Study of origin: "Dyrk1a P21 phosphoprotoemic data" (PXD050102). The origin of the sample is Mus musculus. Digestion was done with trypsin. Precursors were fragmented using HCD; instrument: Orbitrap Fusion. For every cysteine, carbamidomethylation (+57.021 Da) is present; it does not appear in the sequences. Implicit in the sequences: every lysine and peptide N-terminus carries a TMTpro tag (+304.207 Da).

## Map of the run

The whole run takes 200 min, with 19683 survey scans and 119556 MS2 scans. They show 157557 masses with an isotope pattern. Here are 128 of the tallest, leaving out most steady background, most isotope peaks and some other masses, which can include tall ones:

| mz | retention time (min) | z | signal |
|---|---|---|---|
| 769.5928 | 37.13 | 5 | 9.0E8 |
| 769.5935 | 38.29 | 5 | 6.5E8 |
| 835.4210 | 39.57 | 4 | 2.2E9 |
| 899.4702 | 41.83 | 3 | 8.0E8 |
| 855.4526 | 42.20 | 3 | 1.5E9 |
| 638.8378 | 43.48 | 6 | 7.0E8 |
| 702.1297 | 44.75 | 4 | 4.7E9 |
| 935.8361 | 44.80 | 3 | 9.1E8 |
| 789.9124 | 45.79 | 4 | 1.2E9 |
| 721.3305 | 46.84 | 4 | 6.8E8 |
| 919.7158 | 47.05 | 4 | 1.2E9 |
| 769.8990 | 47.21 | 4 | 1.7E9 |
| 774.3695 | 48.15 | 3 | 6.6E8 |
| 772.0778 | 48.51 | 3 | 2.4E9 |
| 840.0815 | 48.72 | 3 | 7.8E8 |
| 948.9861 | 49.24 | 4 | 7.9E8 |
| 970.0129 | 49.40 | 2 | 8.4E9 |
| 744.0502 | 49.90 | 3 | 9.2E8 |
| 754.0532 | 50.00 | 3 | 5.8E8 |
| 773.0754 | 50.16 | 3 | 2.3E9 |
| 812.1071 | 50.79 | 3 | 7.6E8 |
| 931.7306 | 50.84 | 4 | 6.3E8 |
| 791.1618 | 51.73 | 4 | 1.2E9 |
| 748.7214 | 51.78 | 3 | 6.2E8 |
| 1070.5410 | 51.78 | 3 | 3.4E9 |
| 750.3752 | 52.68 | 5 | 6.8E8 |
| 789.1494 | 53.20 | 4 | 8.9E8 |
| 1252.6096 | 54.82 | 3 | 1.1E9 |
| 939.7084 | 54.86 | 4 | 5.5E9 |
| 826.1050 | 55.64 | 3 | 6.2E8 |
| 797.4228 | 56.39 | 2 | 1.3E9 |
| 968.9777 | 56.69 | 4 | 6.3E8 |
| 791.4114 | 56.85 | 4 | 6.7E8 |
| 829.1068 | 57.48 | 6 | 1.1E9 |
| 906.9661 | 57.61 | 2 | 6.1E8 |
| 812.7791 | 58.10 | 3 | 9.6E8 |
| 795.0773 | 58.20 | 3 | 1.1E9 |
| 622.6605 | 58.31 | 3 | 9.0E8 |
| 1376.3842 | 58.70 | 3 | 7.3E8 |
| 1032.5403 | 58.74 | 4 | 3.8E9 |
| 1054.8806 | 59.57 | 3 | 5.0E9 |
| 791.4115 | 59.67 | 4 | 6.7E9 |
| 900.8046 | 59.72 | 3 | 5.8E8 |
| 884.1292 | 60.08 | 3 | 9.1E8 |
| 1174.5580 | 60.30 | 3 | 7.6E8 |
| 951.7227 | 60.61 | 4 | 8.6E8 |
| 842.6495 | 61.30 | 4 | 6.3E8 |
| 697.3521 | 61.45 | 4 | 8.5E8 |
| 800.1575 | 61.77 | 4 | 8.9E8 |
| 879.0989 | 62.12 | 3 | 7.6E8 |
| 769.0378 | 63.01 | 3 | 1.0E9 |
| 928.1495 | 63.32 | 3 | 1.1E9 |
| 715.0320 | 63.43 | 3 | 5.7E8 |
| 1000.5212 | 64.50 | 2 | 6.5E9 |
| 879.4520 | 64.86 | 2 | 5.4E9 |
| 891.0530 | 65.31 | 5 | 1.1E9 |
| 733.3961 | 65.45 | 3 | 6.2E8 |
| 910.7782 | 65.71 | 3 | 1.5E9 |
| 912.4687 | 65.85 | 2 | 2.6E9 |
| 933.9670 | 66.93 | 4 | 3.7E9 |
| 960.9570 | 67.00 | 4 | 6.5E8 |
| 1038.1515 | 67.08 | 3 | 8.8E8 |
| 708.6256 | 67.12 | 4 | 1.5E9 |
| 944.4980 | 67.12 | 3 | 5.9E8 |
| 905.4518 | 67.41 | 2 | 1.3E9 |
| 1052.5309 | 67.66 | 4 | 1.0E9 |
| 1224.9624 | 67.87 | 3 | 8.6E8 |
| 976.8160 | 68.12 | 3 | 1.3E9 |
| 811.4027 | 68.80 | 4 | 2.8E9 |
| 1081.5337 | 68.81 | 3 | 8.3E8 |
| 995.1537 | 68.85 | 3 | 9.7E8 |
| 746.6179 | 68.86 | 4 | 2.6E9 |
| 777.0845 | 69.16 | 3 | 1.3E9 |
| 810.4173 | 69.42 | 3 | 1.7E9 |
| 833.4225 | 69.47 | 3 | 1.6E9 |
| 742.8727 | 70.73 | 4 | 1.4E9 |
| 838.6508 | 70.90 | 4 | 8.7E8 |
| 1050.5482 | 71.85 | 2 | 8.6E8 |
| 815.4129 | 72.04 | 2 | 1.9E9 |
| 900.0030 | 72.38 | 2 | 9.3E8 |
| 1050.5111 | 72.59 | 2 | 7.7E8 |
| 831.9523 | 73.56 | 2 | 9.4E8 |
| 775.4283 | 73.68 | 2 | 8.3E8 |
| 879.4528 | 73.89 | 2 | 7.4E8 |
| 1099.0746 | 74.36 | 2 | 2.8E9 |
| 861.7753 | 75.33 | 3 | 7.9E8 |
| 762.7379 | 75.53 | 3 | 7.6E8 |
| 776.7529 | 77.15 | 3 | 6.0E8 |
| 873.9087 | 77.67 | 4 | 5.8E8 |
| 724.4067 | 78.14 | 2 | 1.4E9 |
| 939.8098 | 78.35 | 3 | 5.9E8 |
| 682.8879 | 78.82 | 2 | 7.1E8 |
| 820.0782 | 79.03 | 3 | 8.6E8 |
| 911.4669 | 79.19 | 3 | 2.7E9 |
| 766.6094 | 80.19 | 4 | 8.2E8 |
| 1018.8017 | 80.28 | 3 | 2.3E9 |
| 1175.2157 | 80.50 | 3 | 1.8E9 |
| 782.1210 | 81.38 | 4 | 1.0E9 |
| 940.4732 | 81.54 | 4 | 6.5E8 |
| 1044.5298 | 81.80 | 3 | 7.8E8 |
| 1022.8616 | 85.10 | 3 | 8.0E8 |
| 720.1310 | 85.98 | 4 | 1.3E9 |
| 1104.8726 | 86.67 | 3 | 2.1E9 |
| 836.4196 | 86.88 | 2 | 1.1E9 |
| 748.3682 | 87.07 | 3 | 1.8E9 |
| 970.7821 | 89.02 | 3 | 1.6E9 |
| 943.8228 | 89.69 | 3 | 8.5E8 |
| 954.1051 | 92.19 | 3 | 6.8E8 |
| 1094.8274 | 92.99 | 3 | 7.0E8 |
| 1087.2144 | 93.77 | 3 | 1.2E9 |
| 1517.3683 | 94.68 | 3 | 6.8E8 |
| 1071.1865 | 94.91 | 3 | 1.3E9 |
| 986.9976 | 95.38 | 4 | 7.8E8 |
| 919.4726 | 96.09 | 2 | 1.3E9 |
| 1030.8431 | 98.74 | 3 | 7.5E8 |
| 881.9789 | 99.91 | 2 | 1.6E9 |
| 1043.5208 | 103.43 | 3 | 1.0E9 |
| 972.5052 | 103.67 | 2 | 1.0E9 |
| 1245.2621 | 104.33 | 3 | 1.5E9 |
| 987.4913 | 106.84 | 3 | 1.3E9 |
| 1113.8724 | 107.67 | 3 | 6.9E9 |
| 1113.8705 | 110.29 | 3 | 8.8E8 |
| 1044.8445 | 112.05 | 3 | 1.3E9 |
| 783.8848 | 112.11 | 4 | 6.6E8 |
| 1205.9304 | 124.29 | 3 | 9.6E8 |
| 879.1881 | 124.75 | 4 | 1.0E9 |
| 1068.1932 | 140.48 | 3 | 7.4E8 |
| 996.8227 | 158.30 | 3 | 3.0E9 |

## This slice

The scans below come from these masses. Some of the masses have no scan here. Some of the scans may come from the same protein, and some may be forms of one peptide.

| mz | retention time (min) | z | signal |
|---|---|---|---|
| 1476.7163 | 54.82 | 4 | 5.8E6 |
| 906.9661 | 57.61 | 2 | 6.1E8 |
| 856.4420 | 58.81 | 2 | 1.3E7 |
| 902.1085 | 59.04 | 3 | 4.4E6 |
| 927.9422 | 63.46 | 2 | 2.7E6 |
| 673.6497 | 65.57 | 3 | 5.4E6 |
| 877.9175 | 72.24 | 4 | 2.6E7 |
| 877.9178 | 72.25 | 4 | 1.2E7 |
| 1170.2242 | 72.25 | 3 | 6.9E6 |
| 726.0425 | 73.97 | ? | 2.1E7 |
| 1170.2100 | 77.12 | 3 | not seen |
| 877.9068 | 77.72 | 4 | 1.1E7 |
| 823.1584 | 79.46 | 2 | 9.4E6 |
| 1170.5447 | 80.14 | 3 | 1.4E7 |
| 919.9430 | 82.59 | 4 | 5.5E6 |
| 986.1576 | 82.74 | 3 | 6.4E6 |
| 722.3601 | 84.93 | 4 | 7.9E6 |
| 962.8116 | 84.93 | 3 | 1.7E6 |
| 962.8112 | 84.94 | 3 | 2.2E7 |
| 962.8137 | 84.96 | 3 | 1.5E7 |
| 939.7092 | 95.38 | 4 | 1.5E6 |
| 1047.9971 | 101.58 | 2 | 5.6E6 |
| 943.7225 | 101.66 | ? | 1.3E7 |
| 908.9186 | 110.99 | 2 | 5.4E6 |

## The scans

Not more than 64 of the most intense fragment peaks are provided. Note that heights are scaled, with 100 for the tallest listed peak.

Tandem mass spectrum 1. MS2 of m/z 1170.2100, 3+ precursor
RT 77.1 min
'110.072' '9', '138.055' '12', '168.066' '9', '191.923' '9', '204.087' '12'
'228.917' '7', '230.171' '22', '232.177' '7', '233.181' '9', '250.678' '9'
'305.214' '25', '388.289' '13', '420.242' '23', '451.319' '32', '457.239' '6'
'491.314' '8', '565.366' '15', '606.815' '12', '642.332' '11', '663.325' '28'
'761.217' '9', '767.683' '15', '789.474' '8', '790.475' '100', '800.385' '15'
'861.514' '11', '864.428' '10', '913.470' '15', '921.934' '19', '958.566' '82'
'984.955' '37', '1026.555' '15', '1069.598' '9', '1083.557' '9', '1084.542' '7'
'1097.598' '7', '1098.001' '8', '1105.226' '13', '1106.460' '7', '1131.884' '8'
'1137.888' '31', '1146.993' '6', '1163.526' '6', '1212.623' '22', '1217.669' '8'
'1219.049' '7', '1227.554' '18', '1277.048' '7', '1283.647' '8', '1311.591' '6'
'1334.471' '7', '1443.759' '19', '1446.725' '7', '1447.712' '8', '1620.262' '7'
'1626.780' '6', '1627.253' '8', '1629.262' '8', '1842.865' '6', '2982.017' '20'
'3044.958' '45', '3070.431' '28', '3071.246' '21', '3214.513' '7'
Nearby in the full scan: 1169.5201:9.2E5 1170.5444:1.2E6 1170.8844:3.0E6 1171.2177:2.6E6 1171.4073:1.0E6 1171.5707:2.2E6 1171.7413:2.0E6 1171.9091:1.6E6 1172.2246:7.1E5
Candidates, best first:
* NGADHLLADAYSGHDGS(+79.97)PEMQPAPQNK 0.45
* NGADHLLADAY(+79.97)SGHDGSPEMQPAPQNK 0.35
* NGADHLLADAYS(+79.97)GHDGSPEMQPAPQNK 0.10
Too few site-determining ions to place the modification firmly.
Matched peaks under the best match:
m/z 110.072: Imm-H
m/z 305.214: tag ion
m/z 451.319: y1+
m/z 565.366: y2+
m/z 790.475: y4+
m/z 861.514: y5+
m/z 958.566: y6+
m/z 1069.598: y7-NH3+
m/z 1217.669: y8+
m/z 1443.759: y10+

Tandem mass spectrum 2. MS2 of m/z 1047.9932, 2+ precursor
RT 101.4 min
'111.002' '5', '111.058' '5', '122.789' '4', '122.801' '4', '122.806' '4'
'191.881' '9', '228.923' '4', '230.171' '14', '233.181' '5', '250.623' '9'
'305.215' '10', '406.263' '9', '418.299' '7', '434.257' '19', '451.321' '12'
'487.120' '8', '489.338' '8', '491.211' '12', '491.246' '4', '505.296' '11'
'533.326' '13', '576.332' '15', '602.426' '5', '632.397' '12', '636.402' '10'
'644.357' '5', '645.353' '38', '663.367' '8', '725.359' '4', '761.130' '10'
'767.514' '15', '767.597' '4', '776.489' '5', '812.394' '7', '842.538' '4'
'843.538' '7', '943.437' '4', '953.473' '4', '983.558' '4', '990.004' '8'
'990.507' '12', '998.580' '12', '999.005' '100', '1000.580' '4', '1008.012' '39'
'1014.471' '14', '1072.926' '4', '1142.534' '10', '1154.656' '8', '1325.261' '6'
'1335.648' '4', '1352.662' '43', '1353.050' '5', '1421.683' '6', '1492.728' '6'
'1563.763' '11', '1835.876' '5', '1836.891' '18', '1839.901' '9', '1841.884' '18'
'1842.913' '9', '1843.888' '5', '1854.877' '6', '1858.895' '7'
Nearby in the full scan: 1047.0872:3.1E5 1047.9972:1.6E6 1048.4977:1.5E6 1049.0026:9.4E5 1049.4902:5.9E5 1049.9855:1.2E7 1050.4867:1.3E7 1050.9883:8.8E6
Candidates, best first:
* EAAS(+79.97)PLQAMSSYTAAGR 0.99
Matched peaks:
m/z 305.215: tag ion
m/z 406.263: a1+
m/z 434.257: b1+
m/z 505.296: b2+
m/z 576.332: b3+
m/z 645.353: b4-H3PO4+
m/z 725.359: y7+
m/z 812.394: y8+
m/z 943.437: y9+
m/z 953.473: b6+
m/z 983.558: b7-H3PO4+
m/z 999.005: precursor-H3PO4++
m/z 1014.471: y10+
m/z 1142.534: y11+
m/z 1335.648: y13-NH3+
m/z 1352.662: y13+
m/z 1421.683: y14-H3PO4+
m/z 1492.728: y15-H3PO4+
m/z 1563.763: y16-H3PO4+

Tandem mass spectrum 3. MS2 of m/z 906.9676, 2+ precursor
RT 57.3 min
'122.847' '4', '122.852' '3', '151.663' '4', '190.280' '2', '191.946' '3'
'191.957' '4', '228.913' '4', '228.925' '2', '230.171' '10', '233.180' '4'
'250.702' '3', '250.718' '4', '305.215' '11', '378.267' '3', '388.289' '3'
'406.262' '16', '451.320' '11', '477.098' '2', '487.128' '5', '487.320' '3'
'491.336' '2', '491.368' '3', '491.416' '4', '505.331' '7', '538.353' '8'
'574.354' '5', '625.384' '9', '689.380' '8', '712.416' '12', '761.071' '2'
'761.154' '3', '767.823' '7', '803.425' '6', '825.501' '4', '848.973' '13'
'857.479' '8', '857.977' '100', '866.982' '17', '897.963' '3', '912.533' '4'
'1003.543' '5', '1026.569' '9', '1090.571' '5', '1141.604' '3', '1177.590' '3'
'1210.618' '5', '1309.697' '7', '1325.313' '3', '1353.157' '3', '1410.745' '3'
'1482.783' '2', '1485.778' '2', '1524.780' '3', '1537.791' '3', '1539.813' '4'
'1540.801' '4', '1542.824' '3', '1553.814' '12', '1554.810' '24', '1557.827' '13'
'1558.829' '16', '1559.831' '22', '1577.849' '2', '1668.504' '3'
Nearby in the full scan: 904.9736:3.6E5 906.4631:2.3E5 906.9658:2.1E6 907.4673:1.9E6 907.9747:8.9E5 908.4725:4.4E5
Candidates, best first:
* TVS(+79.97)DNSLSSSK 0.99
Matched peaks:
m/z 305.215: tag ion
m/z 378.267: a1+
m/z 406.262: b1+
m/z 451.320: y1+
m/z 487.320: b2-H2O+
m/z 505.331: b2+
m/z 538.353: y2+
m/z 574.354: b3-H3PO4+
m/z 625.384: y3+
m/z 689.380: b4-H3PO4+
m/z 712.416: y4+
m/z 803.425: b5-H3PO4+
m/z 825.501: y5+
m/z 857.977: precursor-H3PO4++
m/z 897.963: precursor-H2O++
m/z 912.533: y6+
m/z 1003.543: b7-H3PO4+
m/z 1026.569: y7+
m/z 1090.571: b8-H3PO4+
m/z 1141.604: y8+
m/z 1210.618: y9-H3PO4+
m/z 1309.697: y10-H3PO4+

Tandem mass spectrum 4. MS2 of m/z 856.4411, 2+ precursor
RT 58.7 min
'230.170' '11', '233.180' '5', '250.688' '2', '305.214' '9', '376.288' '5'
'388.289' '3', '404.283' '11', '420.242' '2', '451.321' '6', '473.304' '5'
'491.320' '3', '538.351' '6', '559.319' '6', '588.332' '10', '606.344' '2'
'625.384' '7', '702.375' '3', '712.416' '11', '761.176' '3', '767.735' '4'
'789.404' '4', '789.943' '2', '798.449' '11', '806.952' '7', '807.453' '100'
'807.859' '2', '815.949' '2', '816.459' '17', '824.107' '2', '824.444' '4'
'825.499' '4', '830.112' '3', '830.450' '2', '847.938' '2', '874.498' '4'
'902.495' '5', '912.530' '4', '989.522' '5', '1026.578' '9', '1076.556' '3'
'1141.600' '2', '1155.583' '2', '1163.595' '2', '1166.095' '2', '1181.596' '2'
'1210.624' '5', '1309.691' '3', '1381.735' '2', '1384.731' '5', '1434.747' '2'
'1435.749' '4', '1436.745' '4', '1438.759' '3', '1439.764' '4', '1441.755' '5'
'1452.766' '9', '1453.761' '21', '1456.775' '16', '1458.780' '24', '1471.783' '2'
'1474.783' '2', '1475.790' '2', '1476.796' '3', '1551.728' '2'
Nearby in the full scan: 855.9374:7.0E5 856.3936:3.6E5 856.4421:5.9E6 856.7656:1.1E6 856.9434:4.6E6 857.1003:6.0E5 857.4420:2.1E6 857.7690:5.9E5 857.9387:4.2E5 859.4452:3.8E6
Relative to scan 3, the neutral mass is about 101.05 Da lighter. The peaks in common include that scan's y1+, y2+, y3+, y4+, y5+, y6+, y7+ and y8+. Shifted by that mass: that scan's b2+ to 404.283 (b1+ here).
Candidates, best first:
* VS(+79.97)DNSLSSSK 0.99
Matched peaks:
m/z 305.214: tag ion
m/z 376.288: a1+
m/z 404.283: b1+
m/z 451.321: y1+
m/z 473.304: b2-H3PO4+
m/z 538.351: y2+
m/z 588.332: b3-H3PO4+
m/z 625.384: y3+
m/z 702.375: b4-H3PO4+
m/z 712.416: y4+
m/z 789.404: b5-H3PO4+
m/z 807.453: precursor-H3PO4++
m/z 825.499: y5+
m/z 902.495: b6-H3PO4+
m/z 912.530: y6+
m/z 989.522: b7-H3PO4+
m/z 1026.578: y7+
m/z 1076.556: b8-H3PO4+
m/z 1141.600: y8+
m/z 1163.595: b9-H3PO4+
m/z 1210.624: y9-H3PO4+

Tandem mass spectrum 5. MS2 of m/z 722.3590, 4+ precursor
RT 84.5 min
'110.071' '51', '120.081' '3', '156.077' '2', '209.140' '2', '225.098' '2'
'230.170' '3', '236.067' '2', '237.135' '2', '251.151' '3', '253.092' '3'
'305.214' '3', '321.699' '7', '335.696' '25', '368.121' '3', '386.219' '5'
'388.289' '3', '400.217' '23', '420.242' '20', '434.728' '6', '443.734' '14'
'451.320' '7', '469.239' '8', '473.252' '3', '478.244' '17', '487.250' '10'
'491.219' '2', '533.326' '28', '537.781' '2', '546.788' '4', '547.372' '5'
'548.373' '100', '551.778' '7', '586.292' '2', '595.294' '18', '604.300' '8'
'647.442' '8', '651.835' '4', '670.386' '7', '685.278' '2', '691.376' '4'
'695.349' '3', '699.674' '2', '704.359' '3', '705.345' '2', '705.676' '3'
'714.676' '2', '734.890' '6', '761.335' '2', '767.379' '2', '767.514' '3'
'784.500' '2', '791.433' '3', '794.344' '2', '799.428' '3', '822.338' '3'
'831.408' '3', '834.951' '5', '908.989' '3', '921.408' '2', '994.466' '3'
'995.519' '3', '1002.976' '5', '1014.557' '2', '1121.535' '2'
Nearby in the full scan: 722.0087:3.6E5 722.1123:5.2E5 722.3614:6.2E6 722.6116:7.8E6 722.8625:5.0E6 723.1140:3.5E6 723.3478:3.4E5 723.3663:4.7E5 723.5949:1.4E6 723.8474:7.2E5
Candidates, best first:
* DLHESSFSLSGS(+79.97)QIDDHVPK 0.85
* DLHESSFSLS(+79.97)GSQIDDHVPK 0.10
Too few site-determining ions to place the modification firmly.
Matched peaks under the best match:
m/z 110.071: Imm-H
m/z 120.081: Imm-F
m/z 209.140: int HV-CO
m/z 225.098: int DH-CO
m/z 237.135: int HV
m/z 251.151: int LH
m/z 253.092: int DH
m/z 305.214: tag ion
m/z 335.696: b3++
m/z 368.121: int DDH
m/z 400.217: b4++
m/z 420.242: b1+
m/z 434.728: b5-H2O++
m/z 443.734: b5++
m/z 451.320: y1+
m/z 478.244: b6-H2O++
m/z 487.250: b6++
m/z 533.326: b2+
m/z 548.373: y2+
m/z 551.778: b7-H2O++
m/z 595.294: b8-H2O++
m/z 604.300: b8++
m/z 647.442: y3+
m/z 651.835: b9-H2O++
m/z 670.386: b3+
m/z 691.376: y10-H3PO4++
m/z 695.349: b10-H2O++
m/z 704.359: b10++
m/z 734.890: y11-H3PO4++
m/z 767.379: b12-H3PO4++
m/z 784.500: y4+
m/z 791.433: y12-H3PO4++
m/z 799.428: b4+
m/z 831.408: b13-H3PO4++
m/z 834.951: y13-H3PO4++
m/z 995.519: y16-H3PO4++
m/z 1002.976: b16-H3PO4++
m/z 1014.557: y6+

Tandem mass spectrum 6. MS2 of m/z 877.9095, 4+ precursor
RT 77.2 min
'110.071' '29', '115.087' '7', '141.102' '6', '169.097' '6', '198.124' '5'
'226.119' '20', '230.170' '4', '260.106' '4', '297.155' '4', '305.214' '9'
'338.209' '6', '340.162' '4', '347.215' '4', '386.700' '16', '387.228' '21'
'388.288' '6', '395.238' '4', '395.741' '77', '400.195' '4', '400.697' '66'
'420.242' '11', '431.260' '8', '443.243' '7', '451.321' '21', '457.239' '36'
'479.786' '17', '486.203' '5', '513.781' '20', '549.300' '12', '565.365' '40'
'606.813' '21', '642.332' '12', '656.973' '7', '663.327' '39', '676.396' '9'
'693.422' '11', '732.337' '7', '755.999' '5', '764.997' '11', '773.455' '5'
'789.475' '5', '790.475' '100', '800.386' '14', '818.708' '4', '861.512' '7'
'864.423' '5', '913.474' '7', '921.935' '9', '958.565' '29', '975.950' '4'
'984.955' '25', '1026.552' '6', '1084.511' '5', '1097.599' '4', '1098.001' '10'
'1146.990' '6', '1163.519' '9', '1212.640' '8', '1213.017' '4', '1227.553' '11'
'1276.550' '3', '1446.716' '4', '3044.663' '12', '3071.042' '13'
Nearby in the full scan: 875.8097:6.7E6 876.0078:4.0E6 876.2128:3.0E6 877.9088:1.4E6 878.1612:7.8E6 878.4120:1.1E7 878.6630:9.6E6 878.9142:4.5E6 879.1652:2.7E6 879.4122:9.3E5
Candidates, best first:
* NGADHLLADAYSGHDGS(+79.97)PEMQPAPQNK 0.30
* NGADHLLADAY(+79.97)SGHDGSPEMQPAPQNK 0.20
* NGADHLLADAYS(+79.97)GHDGSPEMQPAPQNK 0.10
Too few site-determining ions to place the modification firmly.
Matched peaks under the best match:
m/z 110.071: Imm-H
m/z 141.102: int PA-CO
m/z 169.097: int PA
m/z 198.124: int QP-CO
m/z 226.119: int QP
m/z 260.106: int MQ
m/z 297.155: int QPA
m/z 305.214: tag ion
m/z 340.162: int PQN
m/z 347.215: y3++
m/z 387.228: y4-NH3++
m/z 395.741: y4++
m/z 431.260: y5++
m/z 451.321: y1+
m/z 479.786: y6++
m/z 486.203: int PEMQ
m/z 565.365: y2+
m/z 676.396: y3-NH3+
m/z 693.422: y3+
m/z 773.455: y4-NH3+
m/z 790.475: y4+
m/z 861.512: y5+
m/z 958.565: y6+

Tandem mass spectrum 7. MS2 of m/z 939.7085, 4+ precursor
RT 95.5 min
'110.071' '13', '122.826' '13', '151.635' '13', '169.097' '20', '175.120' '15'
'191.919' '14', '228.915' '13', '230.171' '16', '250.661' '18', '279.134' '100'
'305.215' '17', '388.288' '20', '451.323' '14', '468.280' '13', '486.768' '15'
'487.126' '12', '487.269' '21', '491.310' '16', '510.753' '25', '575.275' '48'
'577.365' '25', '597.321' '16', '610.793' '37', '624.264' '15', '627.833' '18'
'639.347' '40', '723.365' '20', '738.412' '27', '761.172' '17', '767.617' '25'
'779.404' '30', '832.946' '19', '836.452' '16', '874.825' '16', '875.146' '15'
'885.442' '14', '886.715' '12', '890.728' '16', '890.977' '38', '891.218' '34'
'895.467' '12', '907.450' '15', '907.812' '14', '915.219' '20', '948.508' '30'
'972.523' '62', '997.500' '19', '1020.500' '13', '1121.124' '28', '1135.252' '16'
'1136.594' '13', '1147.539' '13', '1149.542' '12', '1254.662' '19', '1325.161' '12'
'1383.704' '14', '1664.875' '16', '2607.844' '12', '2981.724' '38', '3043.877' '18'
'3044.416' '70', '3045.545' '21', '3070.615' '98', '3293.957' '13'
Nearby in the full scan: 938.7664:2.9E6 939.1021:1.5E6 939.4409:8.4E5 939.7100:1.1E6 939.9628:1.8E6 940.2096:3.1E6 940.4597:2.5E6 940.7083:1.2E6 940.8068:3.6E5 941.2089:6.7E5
Candidates, best first:
* YEGS(+79.97)IS(+79.97)DEAVSGKPAIEGPQPHVYTISR 0.85
Matched peaks:
m/z 110.071: Imm-H
m/z 175.120: y1+
m/z 305.215: tag ion
m/z 468.280: b1+
m/z 486.768: y8++
m/z 577.365: int SGK
m/z 597.321: b2+
m/z 627.833: y11++
m/z 639.347: y5+
m/z 723.365: b4-H3PO4+
m/z 738.412: y6+
m/z 832.946: y15++
m/z 836.452: b5-H3PO4+
m/z 915.219: precursor-H3PO4++++
m/z 972.523: y8+
m/z 997.500: b13-H3PO4++
m/z 1121.124: y18++
m/z 1254.662: y11+
m/z 1383.704: y12+
m/z 1664.875: y15+

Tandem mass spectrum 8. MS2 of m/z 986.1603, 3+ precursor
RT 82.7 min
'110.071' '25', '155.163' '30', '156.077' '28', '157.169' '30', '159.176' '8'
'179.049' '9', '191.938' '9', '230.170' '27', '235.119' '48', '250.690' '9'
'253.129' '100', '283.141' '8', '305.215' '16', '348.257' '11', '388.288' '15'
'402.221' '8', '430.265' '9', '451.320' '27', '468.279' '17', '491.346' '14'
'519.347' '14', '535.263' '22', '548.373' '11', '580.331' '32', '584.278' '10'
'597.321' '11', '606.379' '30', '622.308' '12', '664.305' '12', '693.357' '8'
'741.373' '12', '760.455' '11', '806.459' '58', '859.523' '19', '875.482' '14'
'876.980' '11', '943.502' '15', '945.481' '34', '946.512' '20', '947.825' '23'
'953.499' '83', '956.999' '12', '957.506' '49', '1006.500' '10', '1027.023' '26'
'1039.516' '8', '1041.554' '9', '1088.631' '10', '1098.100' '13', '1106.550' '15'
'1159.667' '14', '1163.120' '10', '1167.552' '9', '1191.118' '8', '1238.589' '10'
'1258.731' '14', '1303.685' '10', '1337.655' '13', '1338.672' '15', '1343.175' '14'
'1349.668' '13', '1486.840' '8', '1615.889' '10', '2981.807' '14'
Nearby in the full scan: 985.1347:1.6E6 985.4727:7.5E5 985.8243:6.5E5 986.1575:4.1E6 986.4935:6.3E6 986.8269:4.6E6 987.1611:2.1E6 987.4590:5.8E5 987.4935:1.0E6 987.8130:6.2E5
Candidates, best first:
* YEGSIS(+79.97)DEAVSGKPAIEGPQPH 0.95
Matched peaks:
m/z 110.071: Imm-H
m/z 156.077: y1+
m/z 235.119: y2-H2O+
m/z 253.129: y2+
m/z 283.141: int GPQ
m/z 305.215: tag ion
m/z 468.279: b1+
m/z 535.263: y5+
m/z 597.321: b2+
m/z 664.305: y6+
m/z 741.373: b4+
m/z 945.481: y9+
m/z 953.499: precursor-H3PO4+++
m/z 957.506: b13-H3PO4++
m/z 1006.500: b13++
m/z 1041.554: b15-H3PO4++
m/z 1098.100: b16-H3PO4++
m/z 1167.552: b8-H3PO4+
m/z 1238.589: b9-H3PO4+
m/z 1303.685: b20-H3PO4++
m/z 1337.655: b10-H3PO4+

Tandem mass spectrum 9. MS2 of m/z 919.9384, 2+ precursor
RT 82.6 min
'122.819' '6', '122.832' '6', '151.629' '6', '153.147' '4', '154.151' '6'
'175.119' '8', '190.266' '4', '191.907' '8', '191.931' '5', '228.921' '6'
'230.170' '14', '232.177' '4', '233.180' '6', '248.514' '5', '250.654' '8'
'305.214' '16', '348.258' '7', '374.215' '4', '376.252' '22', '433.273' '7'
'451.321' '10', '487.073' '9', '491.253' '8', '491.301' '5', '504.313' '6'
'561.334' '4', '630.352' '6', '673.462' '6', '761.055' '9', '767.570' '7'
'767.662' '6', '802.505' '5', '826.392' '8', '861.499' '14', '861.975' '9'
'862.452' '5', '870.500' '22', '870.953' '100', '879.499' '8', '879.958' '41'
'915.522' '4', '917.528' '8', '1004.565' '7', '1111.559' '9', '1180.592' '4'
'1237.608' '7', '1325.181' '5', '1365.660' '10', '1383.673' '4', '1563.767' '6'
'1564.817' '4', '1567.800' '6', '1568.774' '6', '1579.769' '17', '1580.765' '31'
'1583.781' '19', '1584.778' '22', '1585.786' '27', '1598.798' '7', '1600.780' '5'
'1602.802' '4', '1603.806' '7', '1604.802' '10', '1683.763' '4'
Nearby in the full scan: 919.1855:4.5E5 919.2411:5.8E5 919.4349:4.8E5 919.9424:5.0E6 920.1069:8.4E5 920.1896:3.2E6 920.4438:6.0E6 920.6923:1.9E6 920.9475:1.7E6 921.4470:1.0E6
Candidates, best first:
* AGAGS(+79.97)ATLSMAYAGAR 0.98
Matched peaks:
m/z 175.119: y1+
m/z 305.214: tag ion
m/z 348.258: a1+
m/z 374.215: y4+
m/z 376.252: b1+
m/z 433.273: b2+
m/z 504.313: b3+
m/z 561.334: b4+
m/z 630.352: b5-H3PO4+
m/z 826.392: y8+
m/z 870.953: precursor-H3PO4++
m/z 915.522: b8-H3PO4+
m/z 1111.559: y11+
m/z 1180.592: y12-H3PO4+
m/z 1237.608: y13-H3PO4+
m/z 1365.660: y15-H3PO4+

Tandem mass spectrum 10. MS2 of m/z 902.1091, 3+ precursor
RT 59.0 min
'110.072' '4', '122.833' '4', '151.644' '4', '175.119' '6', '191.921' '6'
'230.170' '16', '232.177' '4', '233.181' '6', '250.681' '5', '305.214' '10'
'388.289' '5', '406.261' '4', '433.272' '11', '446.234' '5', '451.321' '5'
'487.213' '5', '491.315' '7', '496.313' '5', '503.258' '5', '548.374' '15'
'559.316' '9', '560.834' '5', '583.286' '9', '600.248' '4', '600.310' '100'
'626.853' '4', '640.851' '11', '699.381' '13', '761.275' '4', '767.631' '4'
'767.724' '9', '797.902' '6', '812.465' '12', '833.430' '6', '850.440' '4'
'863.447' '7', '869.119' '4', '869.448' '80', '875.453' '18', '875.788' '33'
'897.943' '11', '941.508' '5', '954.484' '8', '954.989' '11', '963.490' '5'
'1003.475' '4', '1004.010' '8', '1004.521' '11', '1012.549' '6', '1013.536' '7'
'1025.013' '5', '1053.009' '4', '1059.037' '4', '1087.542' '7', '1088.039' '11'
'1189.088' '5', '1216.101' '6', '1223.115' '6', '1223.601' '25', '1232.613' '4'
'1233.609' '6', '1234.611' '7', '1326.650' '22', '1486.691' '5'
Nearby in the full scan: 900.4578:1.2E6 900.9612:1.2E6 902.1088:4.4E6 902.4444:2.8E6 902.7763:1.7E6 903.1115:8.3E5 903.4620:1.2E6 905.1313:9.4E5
Candidates, best first:
* QGS(+79.97)KECPGCAQ(+0.98)LVPGPSSR 0.90
Matched peaks:
m/z 175.119: y1+
m/z 305.214: tag ion
m/z 433.272: b1+
m/z 446.234: y4+
m/z 496.313: b4-H3PO4++
m/z 503.258: y5+
m/z 559.316: b3-H3PO4+
m/z 560.834: b5-H3PO4++
m/z 583.286: y6-NH3+
m/z 600.310: y6+
m/z 640.851: b6-H3PO4++
m/z 699.381: y7+
m/z 797.902: b9-H3PO4++
m/z 812.465: y8+
m/z 833.430: b10-H3PO4++
m/z 869.448: precursor-H3PO4+++
m/z 897.943: b11-H3PO4++
m/z 941.508: y9+
m/z 954.484: b12-H3PO4++
m/z 954.989: b12-H3PO4++ 13C
m/z 1003.475: b12++
m/z 1012.549: y10+
m/z 1053.009: b13++
m/z 1059.037: y17-H3PO4++
m/z 1087.542: y18-H3PO4++
m/z 1088.039: y18-H3PO4++ 13C
m/z 1326.650: y13+
m/z 1486.691: y14+

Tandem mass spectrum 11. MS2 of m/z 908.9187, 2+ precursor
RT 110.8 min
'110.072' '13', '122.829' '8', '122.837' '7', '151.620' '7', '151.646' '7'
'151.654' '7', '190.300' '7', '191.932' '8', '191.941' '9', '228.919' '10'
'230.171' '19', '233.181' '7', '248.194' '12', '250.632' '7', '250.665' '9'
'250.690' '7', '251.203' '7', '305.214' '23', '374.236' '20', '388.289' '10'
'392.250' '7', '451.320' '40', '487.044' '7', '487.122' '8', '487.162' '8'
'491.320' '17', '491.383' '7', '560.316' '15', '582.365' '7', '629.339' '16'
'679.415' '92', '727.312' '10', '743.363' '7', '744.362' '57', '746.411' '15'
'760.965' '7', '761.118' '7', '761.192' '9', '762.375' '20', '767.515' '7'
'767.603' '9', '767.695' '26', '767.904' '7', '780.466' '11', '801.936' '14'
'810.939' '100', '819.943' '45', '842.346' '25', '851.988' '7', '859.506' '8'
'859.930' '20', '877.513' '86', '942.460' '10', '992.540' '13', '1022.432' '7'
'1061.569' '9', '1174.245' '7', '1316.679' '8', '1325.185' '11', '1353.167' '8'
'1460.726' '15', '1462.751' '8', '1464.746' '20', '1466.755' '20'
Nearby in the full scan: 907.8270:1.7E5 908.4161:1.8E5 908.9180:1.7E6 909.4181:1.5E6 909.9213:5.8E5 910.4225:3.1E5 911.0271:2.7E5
Candidates, best first:
* S(+79.97)WS(+79.97)DPTPMK 0.99
Matched peaks:
m/z 305.214: tag ion
m/z 451.320: y1+
m/z 560.316: b2-H3PO4+
m/z 582.365: y2+
m/z 679.415: y3+
m/z 727.312: b3-H3PO4+
m/z 780.466: y4+
m/z 842.346: b4-H3PO4+
m/z 859.506: y5-H2O+
m/z 859.930: precursor-H3PO4++
m/z 877.513: y5+
m/z 992.540: y6+
m/z 1061.569: y7-H3PO4+

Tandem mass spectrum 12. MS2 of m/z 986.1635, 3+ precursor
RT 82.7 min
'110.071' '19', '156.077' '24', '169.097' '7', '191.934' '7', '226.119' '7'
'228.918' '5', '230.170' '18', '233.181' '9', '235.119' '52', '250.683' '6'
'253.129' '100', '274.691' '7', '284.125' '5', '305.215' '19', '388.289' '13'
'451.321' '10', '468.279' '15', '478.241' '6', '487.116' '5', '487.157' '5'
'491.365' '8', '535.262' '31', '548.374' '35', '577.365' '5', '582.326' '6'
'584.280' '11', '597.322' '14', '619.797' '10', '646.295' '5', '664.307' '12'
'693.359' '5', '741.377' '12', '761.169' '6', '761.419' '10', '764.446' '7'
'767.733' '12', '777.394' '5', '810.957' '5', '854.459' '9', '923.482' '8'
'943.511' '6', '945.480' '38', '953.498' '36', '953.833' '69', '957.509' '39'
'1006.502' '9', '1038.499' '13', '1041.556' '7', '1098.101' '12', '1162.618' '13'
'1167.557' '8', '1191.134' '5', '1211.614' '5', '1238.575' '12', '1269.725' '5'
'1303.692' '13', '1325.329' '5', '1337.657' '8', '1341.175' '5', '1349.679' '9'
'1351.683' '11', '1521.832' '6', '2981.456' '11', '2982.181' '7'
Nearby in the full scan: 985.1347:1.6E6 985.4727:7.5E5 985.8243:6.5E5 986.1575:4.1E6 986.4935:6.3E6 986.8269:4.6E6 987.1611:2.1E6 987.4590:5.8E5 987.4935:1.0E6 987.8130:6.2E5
Same precursor as scan 8 and at about the same time. The peaks in common include scan 8's b2+, b4+, b13++, y1+, y2+, y5+, y6+ and y9+.
Candidates, best first:
* YEGSIS(+79.97)DEAVSGKPAIEGPQPH 0.99
Matched peaks:
m/z 110.071: Imm-H
m/z 156.077: y1+
m/z 169.097: int PA
m/z 226.119: int PQ
m/z 235.119: y2-H2O+
m/z 253.129: y2+
m/z 284.125: int EGP
m/z 305.215: tag ion
m/z 468.279: b1+
m/z 478.241: y4+
m/z 535.262: y5+
m/z 577.365: int SGK
m/z 597.322: b2+
m/z 646.295: y6-H2O+
m/z 664.307: y6+
m/z 741.377: b4+
m/z 761.419: y12++
m/z 777.394: y7+
m/z 810.957: y13++
m/z 854.459: b5+
m/z 923.482: b6-H3PO4+
m/z 945.480: y9+
m/z 953.498: precursor-H3PO4+++
m/z 953.833: precursor-H3PO4+++ 13C
m/z 957.509: b13-H3PO4++
m/z 1006.502: b13++
m/z 1038.499: b7-H3PO4+
m/z 1041.556: b15-H3PO4++
m/z 1098.101: b16-H3PO4++
m/z 1162.618: b17-H3PO4++
m/z 1167.557: b8-H3PO4+
m/z 1191.134: b18-H3PO4++
m/z 1211.614: b17++
m/z 1238.575: b9-H3PO4+
m/z 1303.692: b20-H3PO4++
m/z 1337.657: b10-H3PO4+
m/z 1521.832: y12+

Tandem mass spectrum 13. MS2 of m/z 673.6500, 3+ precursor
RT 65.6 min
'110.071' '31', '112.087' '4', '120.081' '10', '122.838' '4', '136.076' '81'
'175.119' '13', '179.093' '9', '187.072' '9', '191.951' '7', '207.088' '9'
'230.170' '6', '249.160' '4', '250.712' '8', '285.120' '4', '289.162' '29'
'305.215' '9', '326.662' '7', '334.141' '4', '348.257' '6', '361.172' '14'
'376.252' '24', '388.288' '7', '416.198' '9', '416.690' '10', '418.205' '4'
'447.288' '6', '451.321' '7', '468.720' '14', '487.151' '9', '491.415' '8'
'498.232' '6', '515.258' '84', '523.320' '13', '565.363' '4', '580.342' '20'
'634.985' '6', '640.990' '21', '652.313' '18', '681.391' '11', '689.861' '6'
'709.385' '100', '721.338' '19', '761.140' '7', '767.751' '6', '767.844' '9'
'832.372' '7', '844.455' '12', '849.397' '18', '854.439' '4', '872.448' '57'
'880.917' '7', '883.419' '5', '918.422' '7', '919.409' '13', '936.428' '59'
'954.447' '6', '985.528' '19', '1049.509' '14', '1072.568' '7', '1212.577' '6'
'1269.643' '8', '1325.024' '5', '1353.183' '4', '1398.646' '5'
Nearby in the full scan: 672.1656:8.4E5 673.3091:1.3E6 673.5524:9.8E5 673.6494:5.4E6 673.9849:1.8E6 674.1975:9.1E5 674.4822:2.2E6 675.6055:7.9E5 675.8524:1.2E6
Candidates, best first:
* AFGEYLSQS(+79.97)HPENR 0.99
Matched peaks:
m/z 110.071: Imm-H
m/z 112.087: Imm-R-NH3
m/z 120.081: Imm-F
m/z 136.076: Imm-Y
m/z 175.119: y1+
m/z 187.072: int GE
m/z 289.162: y2+
m/z 305.215: tag ion
m/z 326.662: y5++
m/z 334.141: int FGE
m/z 348.257: a1+
m/z 361.172: y6-H3PO4++
m/z 376.252: b1+
m/z 418.205: y3+
m/z 468.720: y8-H3PO4++
m/z 498.232: y4-NH3+
m/z 515.258: y4+
m/z 523.320: b2+
m/z 580.342: b3+
m/z 640.990: precursor-H3PO4+++
m/z 652.313: y5+
m/z 681.391: a4+
m/z 709.385: b4+
m/z 721.338: y6-H3PO4+
m/z 844.455: a5+
m/z 849.397: y7-H3PO4+
m/z 854.439: b5-H2O+
m/z 872.448: b5+
m/z 936.428: y8-H3PO4+
m/z 985.528: b6+
m/z 1049.509: y9-H3PO4+
m/z 1072.568: b7+
m/z 1212.577: y10-H3PO4+
m/z 1269.643: b9-H3PO4+
m/z 1398.646: y12-H3PO4+

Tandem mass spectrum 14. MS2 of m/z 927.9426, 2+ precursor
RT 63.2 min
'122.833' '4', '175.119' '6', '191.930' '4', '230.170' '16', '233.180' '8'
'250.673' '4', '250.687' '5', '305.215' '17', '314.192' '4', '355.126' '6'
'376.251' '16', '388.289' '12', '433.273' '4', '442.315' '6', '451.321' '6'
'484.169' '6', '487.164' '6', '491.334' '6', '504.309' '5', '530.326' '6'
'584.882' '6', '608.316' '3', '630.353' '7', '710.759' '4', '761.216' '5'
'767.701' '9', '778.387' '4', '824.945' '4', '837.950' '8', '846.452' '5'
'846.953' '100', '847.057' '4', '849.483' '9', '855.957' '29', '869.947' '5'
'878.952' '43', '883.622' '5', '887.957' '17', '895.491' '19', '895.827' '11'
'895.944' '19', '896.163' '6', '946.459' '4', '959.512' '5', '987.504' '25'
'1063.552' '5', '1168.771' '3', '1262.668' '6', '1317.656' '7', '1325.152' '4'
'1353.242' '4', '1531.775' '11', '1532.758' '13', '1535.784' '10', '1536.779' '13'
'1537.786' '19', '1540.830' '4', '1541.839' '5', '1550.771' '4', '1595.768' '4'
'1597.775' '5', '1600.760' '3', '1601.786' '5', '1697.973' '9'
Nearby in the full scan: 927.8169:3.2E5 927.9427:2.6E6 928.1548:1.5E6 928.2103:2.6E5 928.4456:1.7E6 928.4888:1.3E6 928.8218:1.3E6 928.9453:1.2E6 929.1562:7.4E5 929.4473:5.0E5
Against scan 9, this peptide measures about 16.01 Da heavier. Shared peaks include that scan's b1+, b2+, b3+ and y1+.
Candidates, best first:
* AGAGS(+79.97)ATLSM(+15.99)AYAGAR 0.65
* AGAGSAT(+79.97)LSM(+15.99)AYAGAR 0.15
* AGAGSATLS(+79.97)M(+15.99)AYAGAR 0.10
Too few site-determining ions to place the modification firmly.
Matched peaks under the best match:
m/z 175.119: y1+
m/z 305.215: tag ion
m/z 376.251: b1+
m/z 433.273: b2+
m/z 504.309: b3+
m/z 608.316: y6+
m/z 630.353: b5-H3PO4+
m/z 778.387: y8-CH4SO+
m/z 878.952: precursor-H3PO4++
m/z 895.944: precursor-CH4SO++
m/z 1063.552: y11-CH4SO+

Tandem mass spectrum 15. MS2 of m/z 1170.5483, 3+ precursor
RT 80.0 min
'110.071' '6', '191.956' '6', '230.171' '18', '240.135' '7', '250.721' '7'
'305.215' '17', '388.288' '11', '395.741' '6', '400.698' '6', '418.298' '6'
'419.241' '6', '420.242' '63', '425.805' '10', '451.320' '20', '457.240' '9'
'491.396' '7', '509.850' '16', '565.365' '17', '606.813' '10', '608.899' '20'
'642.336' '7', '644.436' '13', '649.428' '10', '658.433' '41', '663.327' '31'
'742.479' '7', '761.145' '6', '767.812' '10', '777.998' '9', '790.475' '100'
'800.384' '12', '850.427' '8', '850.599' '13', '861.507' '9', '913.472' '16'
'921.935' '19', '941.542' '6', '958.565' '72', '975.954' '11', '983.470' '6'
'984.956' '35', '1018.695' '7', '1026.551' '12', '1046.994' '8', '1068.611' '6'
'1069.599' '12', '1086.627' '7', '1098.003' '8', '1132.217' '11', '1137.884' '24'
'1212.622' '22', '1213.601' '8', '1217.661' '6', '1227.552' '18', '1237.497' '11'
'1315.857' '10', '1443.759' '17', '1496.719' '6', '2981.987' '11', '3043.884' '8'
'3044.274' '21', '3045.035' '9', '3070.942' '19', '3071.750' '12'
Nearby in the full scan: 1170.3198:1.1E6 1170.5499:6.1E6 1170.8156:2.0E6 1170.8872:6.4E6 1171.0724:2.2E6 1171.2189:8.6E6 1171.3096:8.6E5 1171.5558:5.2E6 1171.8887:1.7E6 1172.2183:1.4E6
Candidates, best first:
* N(+0.98)GADHLLADAYS(+79.97)GHDGSPEMQPAPQNK 0.90
Matched peaks:
m/z 110.071: Imm-H
m/z 305.215: tag ion
m/z 395.741: y4++
m/z 400.698: b5++
m/z 420.242: b1+
m/z 451.320: y1+
m/z 457.240: b6++
m/z 565.365: y2+
m/z 606.813: b9++
m/z 642.336: b10++
m/z 663.327: b4+
m/z 790.475: y4+
m/z 800.384: b5+
m/z 861.507: y5+
m/z 913.472: b6+
m/z 941.542: y6-NH3+
m/z 958.565: y6+
m/z 983.470: y16-H3PO4++
m/z 984.956: b17-H3PO4++
m/z 1026.551: b7+
m/z 1069.599: y7-NH3+
m/z 1086.627: y7+
m/z 1098.003: b19-H3PO4++
m/z 1137.884: precursor-H3PO4+++
m/z 1212.622: b9+
m/z 1217.661: y8+
m/z 1227.552: b21-H3PO4++
m/z 1443.759: y10+
m/z 1496.719: y26-H3PO4++

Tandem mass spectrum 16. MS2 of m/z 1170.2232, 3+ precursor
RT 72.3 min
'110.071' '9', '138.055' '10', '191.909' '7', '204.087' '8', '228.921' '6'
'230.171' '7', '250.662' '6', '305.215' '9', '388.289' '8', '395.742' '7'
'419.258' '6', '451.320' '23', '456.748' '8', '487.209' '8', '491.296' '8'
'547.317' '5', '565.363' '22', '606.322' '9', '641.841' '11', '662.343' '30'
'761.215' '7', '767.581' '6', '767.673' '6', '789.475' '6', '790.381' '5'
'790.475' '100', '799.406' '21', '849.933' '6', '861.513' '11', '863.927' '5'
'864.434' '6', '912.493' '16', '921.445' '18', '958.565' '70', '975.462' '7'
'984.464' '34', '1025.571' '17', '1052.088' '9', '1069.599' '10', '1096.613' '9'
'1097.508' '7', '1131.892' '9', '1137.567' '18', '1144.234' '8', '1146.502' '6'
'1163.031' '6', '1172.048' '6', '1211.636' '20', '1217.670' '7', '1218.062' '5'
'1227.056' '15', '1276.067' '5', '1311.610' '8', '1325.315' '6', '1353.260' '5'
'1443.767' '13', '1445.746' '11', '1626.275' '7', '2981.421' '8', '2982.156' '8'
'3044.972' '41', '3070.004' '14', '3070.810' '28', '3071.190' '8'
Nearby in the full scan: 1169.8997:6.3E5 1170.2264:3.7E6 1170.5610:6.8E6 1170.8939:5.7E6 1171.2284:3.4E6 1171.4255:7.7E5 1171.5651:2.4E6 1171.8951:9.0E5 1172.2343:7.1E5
Compared with scan 15, this peptide measures about 0.98 Da lighter. The peaks in common include scan 15's y1+, y2+, y4+, y4++, y5+, y6+, y8+ and y10+. Shifted by that mass, divided by the ion's charge: that scan's b1+ to 419.258, b4+ to 662.343, b5+ to 799.406, b6+ to 912.493, b6++ to 456.748.
Candidates, best first:
* NGADHLLADAYSGHDGS(+79.97)PEMQPAPQNK 0.99
Matched peaks:
m/z 110.071: Imm-H
m/z 305.215: tag ion
m/z 395.742: y4++
m/z 419.258: b1+
m/z 451.320: y1+
m/z 456.748: b6++
m/z 547.317: b3+
m/z 565.363: y2+
m/z 606.322: b9++
m/z 641.841: b10++
m/z 662.343: b4+
m/z 790.475: y4+
m/z 799.406: b5+
m/z 861.513: y5+
m/z 863.927: b14++
m/z 864.434: b14++ 13C
m/z 912.493: b6+
m/z 921.445: b15++
m/z 958.565: y6+
m/z 984.464: b17-H3PO4++
m/z 1025.571: b7+
m/z 1069.599: y7-NH3+
m/z 1096.613: b8+
m/z 1097.508: b19-H3PO4++
m/z 1137.567: precursor-H3PO4+++
m/z 1146.502: b19++
m/z 1163.031: b20-H3PO4++
m/z 1211.636: b9+
m/z 1217.670: y8+
m/z 1227.056: b21-H3PO4++
m/z 1443.767: y10+
m/z 1445.746: b11+

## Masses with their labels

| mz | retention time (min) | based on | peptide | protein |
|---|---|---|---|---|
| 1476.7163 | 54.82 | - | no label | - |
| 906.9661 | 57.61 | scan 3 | TVS(+79.97)DNSLSSSK | Fnbp1 |
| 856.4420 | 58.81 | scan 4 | VS(+79.97)DNSLSSSK | Fnbp1 |
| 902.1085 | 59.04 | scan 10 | QGS(+79.97)KECPGCAQ(+0.98)LVPGPSSR | Nsmf |
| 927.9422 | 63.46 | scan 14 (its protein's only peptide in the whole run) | AGAGS(+79.97)ATLSM(+15.99)AYAGAR (site uncertain) | Mdh2 (rests on one peptide) |
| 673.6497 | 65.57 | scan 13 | AFGEYLSQS(+79.97)HPENR | Nsmf |
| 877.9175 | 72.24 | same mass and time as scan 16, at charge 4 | NGADHLLADAYSGHDGS(+79.97)PEMQPAPQNK | Nsmf |
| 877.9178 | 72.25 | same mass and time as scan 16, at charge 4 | NGADHLLADAYSGHDGS(+79.97)PEMQPAPQNK | Nsmf |
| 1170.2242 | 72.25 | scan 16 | NGADHLLADAYSGHDGS(+79.97)PEMQPAPQNK | Nsmf |
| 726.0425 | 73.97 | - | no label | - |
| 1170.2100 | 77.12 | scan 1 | NGADHLLADAYSGHDGS(+79.97)PEMQPAPQNK (site uncertain) | Nsmf |
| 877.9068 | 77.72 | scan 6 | NGADHLLADAYSGHDGS(+79.97)PEMQPAPQNK (only a guess) | Nsmf, if the peptide is right |
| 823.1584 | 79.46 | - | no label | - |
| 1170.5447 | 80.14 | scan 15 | N(+0.98)GADHLLADAYS(+79.97)GHDGSPEMQPAPQNK | Nsmf |
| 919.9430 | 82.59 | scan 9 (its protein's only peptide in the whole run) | AGAGS(+79.97)ATLSMAYAGAR | Mdh2 (rests on one peptide) |
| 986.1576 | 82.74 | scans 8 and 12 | YEGSIS(+79.97)DEAVSGKPAIEGPQPH | Nsmf |
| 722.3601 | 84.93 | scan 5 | DLHESSFSLSGS(+79.97)QIDDHVPK (site uncertain) | Dpysl5 |
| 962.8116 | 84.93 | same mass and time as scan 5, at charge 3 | DLHESSFSLSGS(+79.97)QIDDHVPK (site uncertain) | Dpysl5 |
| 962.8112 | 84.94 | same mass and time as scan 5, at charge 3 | DLHESSFSLSGS(+79.97)QIDDHVPK (site uncertain) | Dpysl5 |
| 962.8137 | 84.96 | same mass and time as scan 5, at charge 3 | DLHESSFSLSGS(+79.97)QIDDHVPK (site uncertain) | Dpysl5 |
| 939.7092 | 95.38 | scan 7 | YEGS(+79.97)IS(+79.97)DEAVSGKPAIEGPQPHVYTISR | Nsmf |
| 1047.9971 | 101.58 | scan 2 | EAAS(+79.97)PLQAMSSYTAAGR | Nln |
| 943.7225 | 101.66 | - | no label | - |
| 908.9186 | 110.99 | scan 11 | S(+79.97)WS(+79.97)DPTPMK | Nsmf |

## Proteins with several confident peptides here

- Scans 1, 7, 8, 10, 11, 12, 13, 15 and 16: 6 peptides of NMDA receptor synaptonuclear signaling and neuronal migration factor (Nsmf, Q99NF2). These scans cover residues 28-68, 79-106, 164-182 and 292-300 of its 532 residues. Scan 6 may belong here too.
- Scans 3 and 4: 2 peptides of Formin-binding protein 1 (Fnbp1, Q80TY0). These scans cover residues 294-304 of its 616 residues.